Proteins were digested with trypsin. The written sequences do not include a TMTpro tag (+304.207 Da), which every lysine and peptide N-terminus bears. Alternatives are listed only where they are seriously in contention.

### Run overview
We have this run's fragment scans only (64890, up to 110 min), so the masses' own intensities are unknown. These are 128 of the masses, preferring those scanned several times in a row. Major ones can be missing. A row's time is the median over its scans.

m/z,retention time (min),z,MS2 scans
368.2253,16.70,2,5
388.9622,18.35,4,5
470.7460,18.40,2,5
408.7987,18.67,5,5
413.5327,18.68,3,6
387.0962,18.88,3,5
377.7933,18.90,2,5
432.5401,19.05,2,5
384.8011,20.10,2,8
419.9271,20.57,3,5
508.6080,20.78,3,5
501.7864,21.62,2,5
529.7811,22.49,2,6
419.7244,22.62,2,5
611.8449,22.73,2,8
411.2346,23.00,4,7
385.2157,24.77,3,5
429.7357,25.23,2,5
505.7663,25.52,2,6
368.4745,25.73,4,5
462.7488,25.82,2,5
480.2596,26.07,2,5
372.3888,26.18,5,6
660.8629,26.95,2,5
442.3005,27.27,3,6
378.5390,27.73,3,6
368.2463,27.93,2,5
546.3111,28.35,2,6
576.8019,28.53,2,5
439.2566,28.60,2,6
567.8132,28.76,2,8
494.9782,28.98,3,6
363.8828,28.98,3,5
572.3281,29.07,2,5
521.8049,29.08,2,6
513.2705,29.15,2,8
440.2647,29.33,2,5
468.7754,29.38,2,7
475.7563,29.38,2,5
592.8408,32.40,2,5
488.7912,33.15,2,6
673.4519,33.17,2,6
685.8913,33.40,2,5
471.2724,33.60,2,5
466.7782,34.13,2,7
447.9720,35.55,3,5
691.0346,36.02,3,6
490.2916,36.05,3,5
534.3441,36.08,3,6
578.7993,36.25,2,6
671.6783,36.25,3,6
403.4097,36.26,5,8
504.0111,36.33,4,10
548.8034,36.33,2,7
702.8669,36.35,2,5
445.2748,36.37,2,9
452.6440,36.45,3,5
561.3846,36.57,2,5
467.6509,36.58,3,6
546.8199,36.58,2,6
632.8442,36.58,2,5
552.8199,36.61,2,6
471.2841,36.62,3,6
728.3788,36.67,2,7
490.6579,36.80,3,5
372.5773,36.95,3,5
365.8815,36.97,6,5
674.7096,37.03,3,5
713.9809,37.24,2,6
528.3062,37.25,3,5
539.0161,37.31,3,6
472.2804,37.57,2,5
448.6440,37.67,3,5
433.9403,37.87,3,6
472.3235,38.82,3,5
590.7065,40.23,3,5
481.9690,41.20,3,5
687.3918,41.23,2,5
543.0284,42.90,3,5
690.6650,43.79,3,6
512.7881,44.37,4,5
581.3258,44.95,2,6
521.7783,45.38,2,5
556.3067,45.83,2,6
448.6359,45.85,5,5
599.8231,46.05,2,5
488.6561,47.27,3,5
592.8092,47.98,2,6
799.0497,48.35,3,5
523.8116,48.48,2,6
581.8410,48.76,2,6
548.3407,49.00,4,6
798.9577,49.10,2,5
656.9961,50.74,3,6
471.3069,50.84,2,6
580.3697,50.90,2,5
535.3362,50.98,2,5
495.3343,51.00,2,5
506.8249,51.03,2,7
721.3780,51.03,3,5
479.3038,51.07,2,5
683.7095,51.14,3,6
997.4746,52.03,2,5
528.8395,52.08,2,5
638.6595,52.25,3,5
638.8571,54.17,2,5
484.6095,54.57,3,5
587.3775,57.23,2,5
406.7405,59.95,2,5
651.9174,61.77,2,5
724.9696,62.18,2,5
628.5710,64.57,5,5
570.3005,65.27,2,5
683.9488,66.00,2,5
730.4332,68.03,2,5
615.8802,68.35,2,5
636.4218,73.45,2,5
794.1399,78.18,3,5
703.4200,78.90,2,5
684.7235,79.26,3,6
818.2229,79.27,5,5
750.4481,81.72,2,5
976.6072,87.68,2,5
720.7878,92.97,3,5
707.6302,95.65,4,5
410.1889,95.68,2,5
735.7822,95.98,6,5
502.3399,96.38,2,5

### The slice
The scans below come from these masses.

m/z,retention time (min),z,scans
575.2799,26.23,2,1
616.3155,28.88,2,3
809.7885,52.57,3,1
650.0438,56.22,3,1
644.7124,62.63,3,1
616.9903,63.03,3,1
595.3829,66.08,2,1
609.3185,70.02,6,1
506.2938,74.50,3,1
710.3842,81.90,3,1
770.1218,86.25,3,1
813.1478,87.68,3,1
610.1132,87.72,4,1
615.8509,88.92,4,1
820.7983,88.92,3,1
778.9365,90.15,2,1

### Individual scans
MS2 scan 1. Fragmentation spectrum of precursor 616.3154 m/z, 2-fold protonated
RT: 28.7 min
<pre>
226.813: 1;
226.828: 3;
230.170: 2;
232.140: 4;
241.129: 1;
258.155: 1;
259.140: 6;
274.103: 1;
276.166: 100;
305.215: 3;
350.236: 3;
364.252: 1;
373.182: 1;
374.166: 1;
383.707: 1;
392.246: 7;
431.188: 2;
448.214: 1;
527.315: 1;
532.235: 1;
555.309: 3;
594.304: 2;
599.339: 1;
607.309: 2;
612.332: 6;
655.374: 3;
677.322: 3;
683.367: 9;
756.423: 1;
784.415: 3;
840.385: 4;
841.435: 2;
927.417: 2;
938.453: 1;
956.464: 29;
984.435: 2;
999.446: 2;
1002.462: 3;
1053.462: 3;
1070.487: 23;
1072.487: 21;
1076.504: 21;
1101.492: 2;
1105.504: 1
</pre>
Best match: SYGATGDTR
Match probability: 0.99
Matched peaks: 258.16 [y2-H2O] | 259.14 [y2-NH3] | 274.10 [internal TGD] | 276.17 [y2] | 305.22 [whole tag] | 364.25 [a1] | 373.18 [y3-H2O] | 374.17 [y3-NH3] | 392.25 [b1] | 431.19 [y4-NH3] | 448.21 [y4] | 527.32 [a2] | 532.24 [y5-NH3] | 555.31 [b2] | 607.31 [prec-H2O++] | 612.33 [b3] | 655.37 [a4] | 677.32 [y7] | 683.37 [b4] | 756.42 [a5] | 784.42 [b5] | 840.39 [y8] | 841.44 [b6] | 938.45 [b7-H2O] | 956.46 [b7]

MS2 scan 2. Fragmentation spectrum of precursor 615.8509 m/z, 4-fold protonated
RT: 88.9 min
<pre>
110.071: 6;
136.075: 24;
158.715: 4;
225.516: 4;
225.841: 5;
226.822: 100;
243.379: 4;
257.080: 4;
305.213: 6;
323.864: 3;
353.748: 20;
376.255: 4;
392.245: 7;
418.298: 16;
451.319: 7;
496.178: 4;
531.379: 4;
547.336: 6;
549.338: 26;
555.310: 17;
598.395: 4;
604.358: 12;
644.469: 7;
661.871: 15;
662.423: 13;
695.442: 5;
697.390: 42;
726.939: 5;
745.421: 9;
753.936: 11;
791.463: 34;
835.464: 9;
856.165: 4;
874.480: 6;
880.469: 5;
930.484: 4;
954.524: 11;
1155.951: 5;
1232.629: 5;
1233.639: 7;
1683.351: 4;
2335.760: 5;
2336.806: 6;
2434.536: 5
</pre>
Best match: LMLEYIADNERLPFK
Match probability: 0.99
Matched peaks: 136.08 [Imm-Y] | 305.21 [whole tag] | 418.30 [b1] | 451.32 [y1] | 547.34 [y6++] | 549.34 [b2] | 604.36 [y7++] | 661.87 [y8++] | 662.42 [b3] | 695.44 [y3] | 697.39 [y9++] | 745.42 [y10-NH3++] | 753.94 [y10++] | 791.46 [b4] | 835.46 [y11++] | 954.52 [b5]

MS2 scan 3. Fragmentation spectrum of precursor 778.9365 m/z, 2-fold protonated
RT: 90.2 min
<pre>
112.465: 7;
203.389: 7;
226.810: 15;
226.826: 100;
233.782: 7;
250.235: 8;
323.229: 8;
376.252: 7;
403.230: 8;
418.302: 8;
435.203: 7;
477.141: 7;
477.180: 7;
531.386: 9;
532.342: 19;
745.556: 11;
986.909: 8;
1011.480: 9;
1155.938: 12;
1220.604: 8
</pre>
Best match: not identified

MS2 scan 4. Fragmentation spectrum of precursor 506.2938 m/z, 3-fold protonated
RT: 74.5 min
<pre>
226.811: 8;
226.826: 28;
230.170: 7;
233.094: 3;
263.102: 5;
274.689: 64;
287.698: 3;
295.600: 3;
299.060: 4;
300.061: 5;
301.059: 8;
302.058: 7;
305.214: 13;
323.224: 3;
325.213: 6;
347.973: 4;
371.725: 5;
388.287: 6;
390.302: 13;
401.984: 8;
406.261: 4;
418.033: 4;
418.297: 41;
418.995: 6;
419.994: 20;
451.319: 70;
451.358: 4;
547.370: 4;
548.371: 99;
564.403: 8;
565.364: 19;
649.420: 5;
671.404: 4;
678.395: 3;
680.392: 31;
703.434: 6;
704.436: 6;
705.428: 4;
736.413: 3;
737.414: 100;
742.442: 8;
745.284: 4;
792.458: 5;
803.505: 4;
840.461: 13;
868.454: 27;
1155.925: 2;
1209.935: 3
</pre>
Best match: LFDGMTPK
Match probability: 0.99
Matched peaks: 233.09 [internal MT] | 263.10 [internal FD] | 274.69 [y2++] | 305.21 [whole tag] | 325.21 [y3++] | 390.30 [a1] | 418.30 [b1] | 451.32 [y1] | 548.37 [y2] | 565.36 [b2] | 649.42 [y3] | 680.39 [b3] | 737.41 [b4] | 840.46 [a5] | 868.45 [b5]

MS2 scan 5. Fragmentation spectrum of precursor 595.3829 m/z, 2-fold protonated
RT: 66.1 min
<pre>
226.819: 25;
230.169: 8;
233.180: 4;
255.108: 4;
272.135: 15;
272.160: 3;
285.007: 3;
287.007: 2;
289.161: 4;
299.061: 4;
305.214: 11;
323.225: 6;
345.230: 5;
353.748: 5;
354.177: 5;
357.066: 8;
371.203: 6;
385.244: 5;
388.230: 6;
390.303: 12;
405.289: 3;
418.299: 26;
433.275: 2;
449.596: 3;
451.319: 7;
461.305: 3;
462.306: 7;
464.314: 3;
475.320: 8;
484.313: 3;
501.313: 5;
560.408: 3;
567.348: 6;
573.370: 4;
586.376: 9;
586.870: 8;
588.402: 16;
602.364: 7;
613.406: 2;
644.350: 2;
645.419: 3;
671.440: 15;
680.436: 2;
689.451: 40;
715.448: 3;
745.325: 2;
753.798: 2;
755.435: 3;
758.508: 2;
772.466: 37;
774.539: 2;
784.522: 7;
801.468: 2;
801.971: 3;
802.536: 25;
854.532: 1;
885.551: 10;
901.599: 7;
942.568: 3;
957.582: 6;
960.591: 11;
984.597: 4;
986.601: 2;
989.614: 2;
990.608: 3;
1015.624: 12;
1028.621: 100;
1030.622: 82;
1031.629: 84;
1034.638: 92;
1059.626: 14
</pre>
Best match: IGLTIVNR
Match probability: 0.99
Matched peaks: 272.14 [y2-NH3] | 272.16 [internal GLT] | 289.16 [y2] | 305.21 [whole tag] | 371.20 [y3-NH3] | 385.24 [internal GLTI] | 388.23 [y3] | 390.30 [a1] | 418.30 [b1] | 475.32 [b2] | 501.31 [y4] | 560.41 [a3] | 586.38 [prec-H2O++] | 586.87 [prec-NH3++] | 588.40 [b3] | 602.36 [y5] | 671.44 [b4-H2O] | 689.45 [b4] | 715.45 [y6] | 755.44 [y7-NH3] | 772.47 [y7] | 774.54 [a5] | 784.52 [b5-H2O] | 802.54 [b5] | 901.60 [b6]

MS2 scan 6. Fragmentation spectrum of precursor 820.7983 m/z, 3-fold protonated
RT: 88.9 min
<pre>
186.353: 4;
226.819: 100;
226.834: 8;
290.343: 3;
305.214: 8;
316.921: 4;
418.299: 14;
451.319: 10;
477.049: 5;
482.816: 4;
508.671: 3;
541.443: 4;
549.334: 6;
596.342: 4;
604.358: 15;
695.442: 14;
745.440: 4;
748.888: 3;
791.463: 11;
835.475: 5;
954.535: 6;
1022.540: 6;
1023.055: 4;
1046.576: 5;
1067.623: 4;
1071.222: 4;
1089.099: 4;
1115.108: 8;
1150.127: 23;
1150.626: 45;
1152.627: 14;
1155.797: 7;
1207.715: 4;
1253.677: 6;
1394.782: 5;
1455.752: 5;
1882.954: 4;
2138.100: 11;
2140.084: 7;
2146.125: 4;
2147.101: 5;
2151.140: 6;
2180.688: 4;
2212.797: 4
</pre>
Same neutral mass as scan 2, in a different charge state and at about the same time. Recurring here: scan 2's b1, b2, b4, b5, y1, y3, y7++ and y11++.
Best match: LMLEYIADNERLPFK
Match probability: 0.99
Matched peaks: 305.21 [whole tag] | 418.30 [b1] | 451.32 [y1] | 482.82 [y5++] | 549.33 [b2] | 604.36 [y7++] | 695.44 [y3] | 791.46 [b4] | 835.48 [y11++] | 954.54 [b5] | 1067.62 [b6] | 1207.72 [y7] | 1253.68 [b8]

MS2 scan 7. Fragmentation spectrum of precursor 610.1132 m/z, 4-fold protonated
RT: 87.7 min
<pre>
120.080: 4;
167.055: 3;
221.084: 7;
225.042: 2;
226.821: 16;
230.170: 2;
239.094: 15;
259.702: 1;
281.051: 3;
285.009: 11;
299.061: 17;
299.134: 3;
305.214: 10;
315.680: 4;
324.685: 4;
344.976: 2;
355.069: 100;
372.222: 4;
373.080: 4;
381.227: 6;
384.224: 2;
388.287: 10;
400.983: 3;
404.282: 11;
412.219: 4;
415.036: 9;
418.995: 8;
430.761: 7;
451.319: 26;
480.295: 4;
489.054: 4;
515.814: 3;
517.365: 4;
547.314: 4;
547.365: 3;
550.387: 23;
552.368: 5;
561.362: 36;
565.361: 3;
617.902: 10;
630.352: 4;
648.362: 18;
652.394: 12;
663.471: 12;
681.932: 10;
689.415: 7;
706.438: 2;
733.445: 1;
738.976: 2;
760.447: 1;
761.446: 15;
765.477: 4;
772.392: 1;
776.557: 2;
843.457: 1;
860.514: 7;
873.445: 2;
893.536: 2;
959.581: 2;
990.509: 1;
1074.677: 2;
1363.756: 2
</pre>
Best match: AGNTLVVAFADPSNIIVK
Match probability: 0.99
Matched peaks: 120.08 [Imm-F] | 299.13 [internal PSN] | 305.21 [whole tag] | 412.22 [internal PSNI] | 451.32 [y1] | 547.31 [b3] | 550.39 [y2] | 630.35 [b4-H2O] | 648.36 [b4] | 663.47 [y3] | 761.45 [b5] | 776.56 [y4] | 860.51 [b6] | 959.58 [b7] | 1074.68 [y7] | 1363.76 [b11]

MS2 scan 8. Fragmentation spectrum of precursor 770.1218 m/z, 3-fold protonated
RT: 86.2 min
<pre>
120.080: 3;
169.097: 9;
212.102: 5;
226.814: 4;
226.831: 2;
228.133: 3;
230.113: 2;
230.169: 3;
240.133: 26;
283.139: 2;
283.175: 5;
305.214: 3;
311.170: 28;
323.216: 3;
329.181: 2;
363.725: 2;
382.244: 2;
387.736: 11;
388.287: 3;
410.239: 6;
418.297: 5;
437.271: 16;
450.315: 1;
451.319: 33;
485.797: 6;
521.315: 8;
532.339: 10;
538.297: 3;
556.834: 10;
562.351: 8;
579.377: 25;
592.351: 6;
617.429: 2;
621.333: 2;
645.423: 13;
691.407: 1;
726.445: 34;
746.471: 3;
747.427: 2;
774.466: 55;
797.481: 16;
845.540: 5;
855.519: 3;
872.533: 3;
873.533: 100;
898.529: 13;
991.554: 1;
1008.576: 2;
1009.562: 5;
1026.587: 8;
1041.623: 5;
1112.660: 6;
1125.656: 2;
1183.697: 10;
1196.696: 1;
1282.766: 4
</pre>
Best match: LNIEVPAAAVQTAFQK
Match probability: 0.99
Matched peaks: 120.08 [Imm-F] | 169.10 [internal PA] | 212.10 [internal QT-H2O] | 228.13 [internal NI] | 230.11 [internal QT] | 240.13 [internal PAA] | 305.21 [whole tag] | 311.17 [internal PAAA] | 329.18 [internal VQT] | 363.73 [y3++] | 410.24 [internal PAAAV] | 418.30 [b1] | 451.32 [y1] | 532.34 [b2] | 538.30 [internal PAAAVQ] | 562.35 [y2-NH3] | 579.38 [y2] | 617.43 [a3] | 645.42 [b3] | 726.45 [y3] | 746.47 [a4] | 774.47 [b4] | 797.48 [y4] | 845.54 [a5] | 855.52 [b5-H2O] | 873.53 [b5] | 898.53 [y5] | 1008.58 [y6-H2O] | 1009.56 [y6-NH3] | 1026.59 [y6] | 1041.62 [b7] | 1112.66 [b8] | 1125.66 [y7] | 1183.70 [b9] | 1196.70 [y8] | 1282.77 [b10]

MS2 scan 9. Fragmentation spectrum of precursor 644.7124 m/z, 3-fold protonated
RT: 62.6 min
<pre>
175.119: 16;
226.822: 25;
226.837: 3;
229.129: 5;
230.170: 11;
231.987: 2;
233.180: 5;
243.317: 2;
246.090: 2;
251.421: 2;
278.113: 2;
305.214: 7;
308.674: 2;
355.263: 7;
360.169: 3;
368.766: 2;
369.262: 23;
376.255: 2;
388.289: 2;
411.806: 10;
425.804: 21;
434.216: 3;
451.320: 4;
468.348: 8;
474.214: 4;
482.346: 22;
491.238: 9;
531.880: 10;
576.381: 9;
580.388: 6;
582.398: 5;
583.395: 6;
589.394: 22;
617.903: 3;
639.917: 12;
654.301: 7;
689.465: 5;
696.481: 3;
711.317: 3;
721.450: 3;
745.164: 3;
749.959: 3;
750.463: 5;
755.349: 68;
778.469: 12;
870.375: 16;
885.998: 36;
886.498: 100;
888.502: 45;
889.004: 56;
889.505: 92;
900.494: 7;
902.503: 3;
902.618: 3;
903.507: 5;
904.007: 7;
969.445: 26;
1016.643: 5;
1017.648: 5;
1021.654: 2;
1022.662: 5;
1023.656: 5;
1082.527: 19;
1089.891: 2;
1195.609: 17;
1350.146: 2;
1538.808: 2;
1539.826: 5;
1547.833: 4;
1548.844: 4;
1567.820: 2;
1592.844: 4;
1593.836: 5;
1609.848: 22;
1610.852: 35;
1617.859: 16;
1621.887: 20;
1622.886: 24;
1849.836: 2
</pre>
Best match: KIIVDTYGGMAR
Match probability: 0.99
Matched peaks: 175.12 [y1] | 229.13 [y2-NH3] | 246.09 [internal GGM] | 278.11 [internal YGG] | 305.21 [whole tag] | 360.17 [y3-NH3] | 369.26 [b1++] | 425.80 [b2++] | 434.22 [y4] | 474.21 [y5-NH3] | 482.35 [b3++] | 491.24 [y5] | 531.88 [b4++] | 580.39 [b5-H2O++] | 589.39 [b5++] | 639.92 [b6++] | 654.30 [y6] | 721.45 [b7++] | 749.96 [b8++] | 750.46 [b8++ isotope] | 755.35 [y7] | 778.47 [b9++] | 870.38 [y8] | 969.45 [y9] | 1082.53 [y10] | 1195.61 [y11]

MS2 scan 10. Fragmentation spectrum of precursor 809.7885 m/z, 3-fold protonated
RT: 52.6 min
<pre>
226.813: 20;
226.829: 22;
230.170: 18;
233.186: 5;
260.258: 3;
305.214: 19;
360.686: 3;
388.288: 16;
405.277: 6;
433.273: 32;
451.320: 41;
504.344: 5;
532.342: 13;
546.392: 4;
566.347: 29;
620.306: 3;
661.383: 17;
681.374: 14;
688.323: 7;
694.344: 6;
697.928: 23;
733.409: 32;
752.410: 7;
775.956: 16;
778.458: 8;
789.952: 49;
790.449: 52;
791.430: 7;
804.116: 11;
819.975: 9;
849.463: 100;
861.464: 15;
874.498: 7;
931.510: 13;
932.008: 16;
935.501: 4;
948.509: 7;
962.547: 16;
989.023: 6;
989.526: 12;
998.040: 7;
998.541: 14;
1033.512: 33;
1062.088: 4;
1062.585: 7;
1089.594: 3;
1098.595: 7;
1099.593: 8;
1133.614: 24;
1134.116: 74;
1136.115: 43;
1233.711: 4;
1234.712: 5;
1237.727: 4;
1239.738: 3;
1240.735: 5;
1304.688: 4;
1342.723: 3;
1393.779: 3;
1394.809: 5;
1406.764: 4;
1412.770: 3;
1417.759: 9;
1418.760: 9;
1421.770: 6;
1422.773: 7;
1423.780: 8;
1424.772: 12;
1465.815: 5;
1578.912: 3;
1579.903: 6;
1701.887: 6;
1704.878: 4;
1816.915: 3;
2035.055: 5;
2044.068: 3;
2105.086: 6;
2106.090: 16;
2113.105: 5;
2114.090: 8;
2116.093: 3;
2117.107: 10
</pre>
Best match: QVEEAGDKLPADDK
Match probability: 0.99
Matched peaks: 305.21 [whole tag] | 405.28 [a1] | 433.27 [b1] | 451.32 [y1] | 504.34 [a2] | 532.34 [b2] | 546.39 [internal KL] | 566.35 [y2] | 661.38 [b3] | 681.37 [y3] | 697.93 [y7++] | 733.41 [b8++] | 752.41 [y4] | 789.95 [b9++] | 790.45 [b9++ isotope] | 804.12 [prec-NH3+++] | 849.46 [y5] | 861.46 [b5] | 931.51 [b12++] | 932.01 [b12++ isotope] | 948.51 [y12++] | 962.55 [y6] | 989.02 [b13++] | 989.53 [y13-NH3++] | 998.04 [y13++] | 998.54 [y13++ isotope] | 1033.51 [b7] | 1465.82 [b8]

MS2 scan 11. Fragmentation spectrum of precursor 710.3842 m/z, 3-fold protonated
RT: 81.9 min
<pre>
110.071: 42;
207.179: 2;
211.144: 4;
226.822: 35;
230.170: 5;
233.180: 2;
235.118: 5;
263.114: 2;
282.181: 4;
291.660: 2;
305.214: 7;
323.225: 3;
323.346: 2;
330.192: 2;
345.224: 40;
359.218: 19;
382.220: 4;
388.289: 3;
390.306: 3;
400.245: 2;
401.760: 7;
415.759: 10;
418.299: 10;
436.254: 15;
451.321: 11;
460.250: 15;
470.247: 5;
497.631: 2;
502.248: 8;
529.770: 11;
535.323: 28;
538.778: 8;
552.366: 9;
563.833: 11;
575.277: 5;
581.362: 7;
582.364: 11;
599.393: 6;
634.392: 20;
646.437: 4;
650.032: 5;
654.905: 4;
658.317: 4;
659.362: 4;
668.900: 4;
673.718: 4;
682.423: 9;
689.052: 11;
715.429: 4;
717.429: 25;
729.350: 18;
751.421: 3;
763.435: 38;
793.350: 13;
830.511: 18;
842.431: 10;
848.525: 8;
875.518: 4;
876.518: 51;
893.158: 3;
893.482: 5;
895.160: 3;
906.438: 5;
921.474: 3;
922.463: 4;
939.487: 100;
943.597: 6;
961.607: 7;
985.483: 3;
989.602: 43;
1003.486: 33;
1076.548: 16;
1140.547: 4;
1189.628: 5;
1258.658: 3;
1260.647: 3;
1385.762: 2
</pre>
Best match: MVVT[+27.9949]LIHPIAM[+15.9949]DDGLR
Match probability: 0.90
Matched peaks: 110.07 [Imm-H] | 211.14 [internal PI] | 235.12 [internal HP] | 282.18 [internal PIA] | 305.21 [whole tag] | 345.22 [y3] | 436.25 [b1] | 460.25 [y4] | 470.25 [y9-CH4SO++] | 502.25 [y9++] | 535.32 [b2] | 563.83 [b7++] | 575.28 [y5] | 634.39 [b3] | 658.32 [y6-CH4SO] | 668.90 [b9++] | 689.05 [prec-CH4SO+++] | 729.35 [y7-CH4SO] | 763.44 [b4] | 793.35 [y7] | 842.43 [y8-CH4SO] | 848.53 [a5] | 876.52 [b5] | 906.44 [y8] | 921.47 [b14++] | 939.49 [y9-CH4SO] | 961.61 [a6] | 985.48 [y9-H2O] | 989.60 [b6] | 1003.49 [y9] | 1076.55 [y10-CH4SO] | 1140.55 [y10] | 1189.63 [y11-CH4SO]

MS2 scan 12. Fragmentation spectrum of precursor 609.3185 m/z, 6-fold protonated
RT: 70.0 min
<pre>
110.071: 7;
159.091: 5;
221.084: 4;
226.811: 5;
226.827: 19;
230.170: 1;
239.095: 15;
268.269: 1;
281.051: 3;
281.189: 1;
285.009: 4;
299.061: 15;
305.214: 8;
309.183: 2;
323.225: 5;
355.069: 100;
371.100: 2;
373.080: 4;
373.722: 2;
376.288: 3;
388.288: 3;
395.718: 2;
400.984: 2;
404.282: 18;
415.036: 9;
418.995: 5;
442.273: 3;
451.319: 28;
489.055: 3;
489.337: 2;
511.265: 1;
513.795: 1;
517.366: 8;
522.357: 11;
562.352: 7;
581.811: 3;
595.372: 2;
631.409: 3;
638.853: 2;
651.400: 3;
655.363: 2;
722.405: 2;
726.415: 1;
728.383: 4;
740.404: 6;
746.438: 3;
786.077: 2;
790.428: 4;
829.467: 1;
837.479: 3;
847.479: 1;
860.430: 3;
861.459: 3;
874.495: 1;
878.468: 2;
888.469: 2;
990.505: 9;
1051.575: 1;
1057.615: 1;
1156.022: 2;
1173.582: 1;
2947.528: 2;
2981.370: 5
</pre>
Best match: no confident match

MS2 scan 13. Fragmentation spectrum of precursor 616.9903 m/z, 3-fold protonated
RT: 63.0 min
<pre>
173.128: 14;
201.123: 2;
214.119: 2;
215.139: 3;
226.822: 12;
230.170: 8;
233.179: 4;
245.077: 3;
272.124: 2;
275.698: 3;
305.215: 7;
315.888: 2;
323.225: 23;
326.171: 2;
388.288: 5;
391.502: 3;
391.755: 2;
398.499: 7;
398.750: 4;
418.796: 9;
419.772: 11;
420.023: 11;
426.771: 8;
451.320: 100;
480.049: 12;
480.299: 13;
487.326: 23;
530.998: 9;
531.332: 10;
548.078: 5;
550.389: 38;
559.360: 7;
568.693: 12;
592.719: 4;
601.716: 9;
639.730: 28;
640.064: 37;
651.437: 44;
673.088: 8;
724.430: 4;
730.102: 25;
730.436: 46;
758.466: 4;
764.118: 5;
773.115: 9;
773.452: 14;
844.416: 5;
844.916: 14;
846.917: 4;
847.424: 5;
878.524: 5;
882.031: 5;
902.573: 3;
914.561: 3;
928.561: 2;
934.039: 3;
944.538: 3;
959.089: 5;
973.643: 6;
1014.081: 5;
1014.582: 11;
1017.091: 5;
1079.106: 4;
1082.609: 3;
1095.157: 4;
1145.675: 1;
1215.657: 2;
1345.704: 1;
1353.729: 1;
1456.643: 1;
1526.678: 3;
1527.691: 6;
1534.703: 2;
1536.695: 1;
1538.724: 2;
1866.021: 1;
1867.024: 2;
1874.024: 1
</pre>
Best match: unidentified

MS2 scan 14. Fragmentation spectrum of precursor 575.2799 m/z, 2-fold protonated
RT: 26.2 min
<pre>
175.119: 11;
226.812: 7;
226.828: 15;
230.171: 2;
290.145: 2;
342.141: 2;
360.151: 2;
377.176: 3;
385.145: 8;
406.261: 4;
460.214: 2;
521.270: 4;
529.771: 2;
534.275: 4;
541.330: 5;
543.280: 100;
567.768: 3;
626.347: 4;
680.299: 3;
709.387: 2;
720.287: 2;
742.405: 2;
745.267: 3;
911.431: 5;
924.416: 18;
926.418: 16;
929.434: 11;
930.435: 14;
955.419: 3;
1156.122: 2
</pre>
Best match: TYGM[+15.9949]SDR
Match probability: 0.90
Matched peaks: 175.12 [y1] | 290.15 [y2] | 360.15 [y3-NH3] | 377.18 [y3] | 406.26 [b1] | 460.21 [y4-CH4SO] | 541.33 [a2] | 543.28 [prec-CH4SO++] | 626.35 [b3] | 680.30 [y6-CH4SO] | 709.39 [b4-CH4SO]

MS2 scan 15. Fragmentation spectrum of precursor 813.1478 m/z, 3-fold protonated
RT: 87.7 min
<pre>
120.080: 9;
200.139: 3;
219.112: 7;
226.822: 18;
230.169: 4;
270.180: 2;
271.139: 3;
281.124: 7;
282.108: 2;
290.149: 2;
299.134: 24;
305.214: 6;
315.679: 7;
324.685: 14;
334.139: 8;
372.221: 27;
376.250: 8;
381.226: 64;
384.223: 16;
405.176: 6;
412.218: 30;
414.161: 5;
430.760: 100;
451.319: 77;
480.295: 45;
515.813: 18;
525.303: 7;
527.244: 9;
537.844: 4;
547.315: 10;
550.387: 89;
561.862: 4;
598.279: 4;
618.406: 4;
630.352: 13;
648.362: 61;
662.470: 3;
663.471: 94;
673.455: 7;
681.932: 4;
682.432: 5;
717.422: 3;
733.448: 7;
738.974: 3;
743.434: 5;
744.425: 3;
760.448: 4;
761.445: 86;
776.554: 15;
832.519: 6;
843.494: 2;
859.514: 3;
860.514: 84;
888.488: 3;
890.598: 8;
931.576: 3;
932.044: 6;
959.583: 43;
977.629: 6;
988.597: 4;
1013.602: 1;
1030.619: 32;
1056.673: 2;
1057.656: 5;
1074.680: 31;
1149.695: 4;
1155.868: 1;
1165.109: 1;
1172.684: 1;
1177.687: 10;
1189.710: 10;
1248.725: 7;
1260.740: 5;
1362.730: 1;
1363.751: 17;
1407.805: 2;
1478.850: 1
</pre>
Same neutral mass as scan 7, at another charge and at about the same time. Shared peaks include that scan's b6, b7, b11, y1, y2, y3, y4 and y7.
Best match: AGNTLVVAFADPSNIIVK
Match probability: 0.99
Matched peaks: 120.08 [Imm-F] | 219.11 [internal AF] | 270.18 [internal VVA] | 281.12 [internal PSN-H2O] | 290.15 [internal AFA] | 299.13 [internal PSN] | 305.21 [whole tag] | 334.14 [internal FAD] | 376.25 [b1] | 405.18 [internal AFAD] | 412.22 [internal PSNI] | 414.16 [internal DPSN] | 451.32 [y1] | 525.30 [internal PSNII] | 537.84 [y7++] | 547.32 [b3] | 550.39 [y2] | 630.35 [b4-H2O] | 648.36 [b4] | 663.47 [y3] | 733.45 [a5] | 743.43 [b5-H2O] | 744.43 [b5-NH3] | 761.45 [b5] | 776.55 [y4] | 832.52 [a6] | 843.49 [b6-NH3] | 860.51 [b6] | 890.60 [y5] | 959.58 [b7] | 977.63 [y6] | 1030.62 [b8] | 1056.67 [y7-H2O] | 1057.66 [y7-NH3] | 1074.68 [y7] | 1149.70 [a9] | 1172.68 [y8-NH3] | 1177.69 [b9] | 1189.71 [y8] | 1248.73 [b10] | 1260.74 [y9] | 1363.75 [b11] | 1407.81 [y10] | 1478.85 [y11]

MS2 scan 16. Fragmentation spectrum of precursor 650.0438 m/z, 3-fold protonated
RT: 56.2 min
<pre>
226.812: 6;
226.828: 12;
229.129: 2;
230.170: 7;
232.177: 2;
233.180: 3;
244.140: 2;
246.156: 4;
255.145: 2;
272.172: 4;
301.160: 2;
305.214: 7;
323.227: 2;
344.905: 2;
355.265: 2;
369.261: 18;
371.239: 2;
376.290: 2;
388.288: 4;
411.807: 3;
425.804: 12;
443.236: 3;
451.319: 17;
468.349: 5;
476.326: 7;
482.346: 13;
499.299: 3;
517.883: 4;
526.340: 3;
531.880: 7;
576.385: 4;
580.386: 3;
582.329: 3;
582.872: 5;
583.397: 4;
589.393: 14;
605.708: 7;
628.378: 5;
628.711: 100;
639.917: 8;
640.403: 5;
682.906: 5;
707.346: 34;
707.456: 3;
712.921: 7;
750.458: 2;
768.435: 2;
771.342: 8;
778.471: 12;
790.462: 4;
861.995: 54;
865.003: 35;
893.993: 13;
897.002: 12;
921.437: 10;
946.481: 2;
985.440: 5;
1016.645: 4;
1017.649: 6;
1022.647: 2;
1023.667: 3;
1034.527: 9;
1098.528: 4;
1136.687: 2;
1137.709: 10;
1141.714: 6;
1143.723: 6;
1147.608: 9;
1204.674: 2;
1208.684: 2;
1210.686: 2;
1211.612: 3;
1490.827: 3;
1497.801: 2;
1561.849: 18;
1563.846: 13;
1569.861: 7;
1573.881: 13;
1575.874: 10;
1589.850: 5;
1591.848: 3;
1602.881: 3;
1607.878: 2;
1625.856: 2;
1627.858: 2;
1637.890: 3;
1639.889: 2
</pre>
Against scan 9, the neutral mass is about 15.99 Da heavier. Recurring here: that scan's b1++, b2++, b3++, b4++, b5++, b6++ and b9++. Moved by the same mass: scan 9's y7 to 771.34, y9 to 985.44, y10 to 1098.53, y11 to 1211.61.
Best match: KIIVDTYGGM[+15.9949]AR
Match probability: 0.99
Matched peaks: 229.13 [y2-NH3] | 246.16 [y2] | 305.21 [whole tag] | 369.26 [b1++] | 425.80 [b2++] | 443.24 [y5-CH4SO] | 482.35 [b3++] | 531.88 [b4++] | 580.39 [b5-H2O++] | 589.39 [b5++] | 628.71 [prec-CH4SO+++] | 639.92 [b6++] | 707.35 [y7-CH4SO] | 771.34 [y7] | 778.47 [b9++] | 921.44 [y9-CH4SO] | 985.44 [y9] | 1034.53 [y10-CH4SO] | 1098.53 [y10] | 1147.61 [y11-CH4SO] | 1211.61 [y11]

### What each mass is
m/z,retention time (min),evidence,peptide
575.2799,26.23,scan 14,TYGM[+15.9949]SDR
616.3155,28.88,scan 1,SYGATGDTR
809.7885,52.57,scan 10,QVEEAGDKLPADDK
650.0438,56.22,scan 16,KIIVDTYGGM[+15.9949]AR
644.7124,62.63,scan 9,KIIVDTYGGMAR
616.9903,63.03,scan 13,not assigned
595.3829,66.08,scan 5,IGLTIVNR
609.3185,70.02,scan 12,not assigned
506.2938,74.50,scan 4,LFDGMTPK
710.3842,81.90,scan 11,MVVT[+27.9949]LIHPIAM[+15.9949]DDGLR
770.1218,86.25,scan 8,LNIEVPAAAVQTAFQK
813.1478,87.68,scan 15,AGNTLVVAFADPSNIIVK
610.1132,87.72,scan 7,AGNTLVVAFADPSNIIVK
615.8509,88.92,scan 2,LMLEYIADNERLPFK
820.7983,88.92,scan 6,LMLEYIADNERLPFK
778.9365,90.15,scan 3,not assigned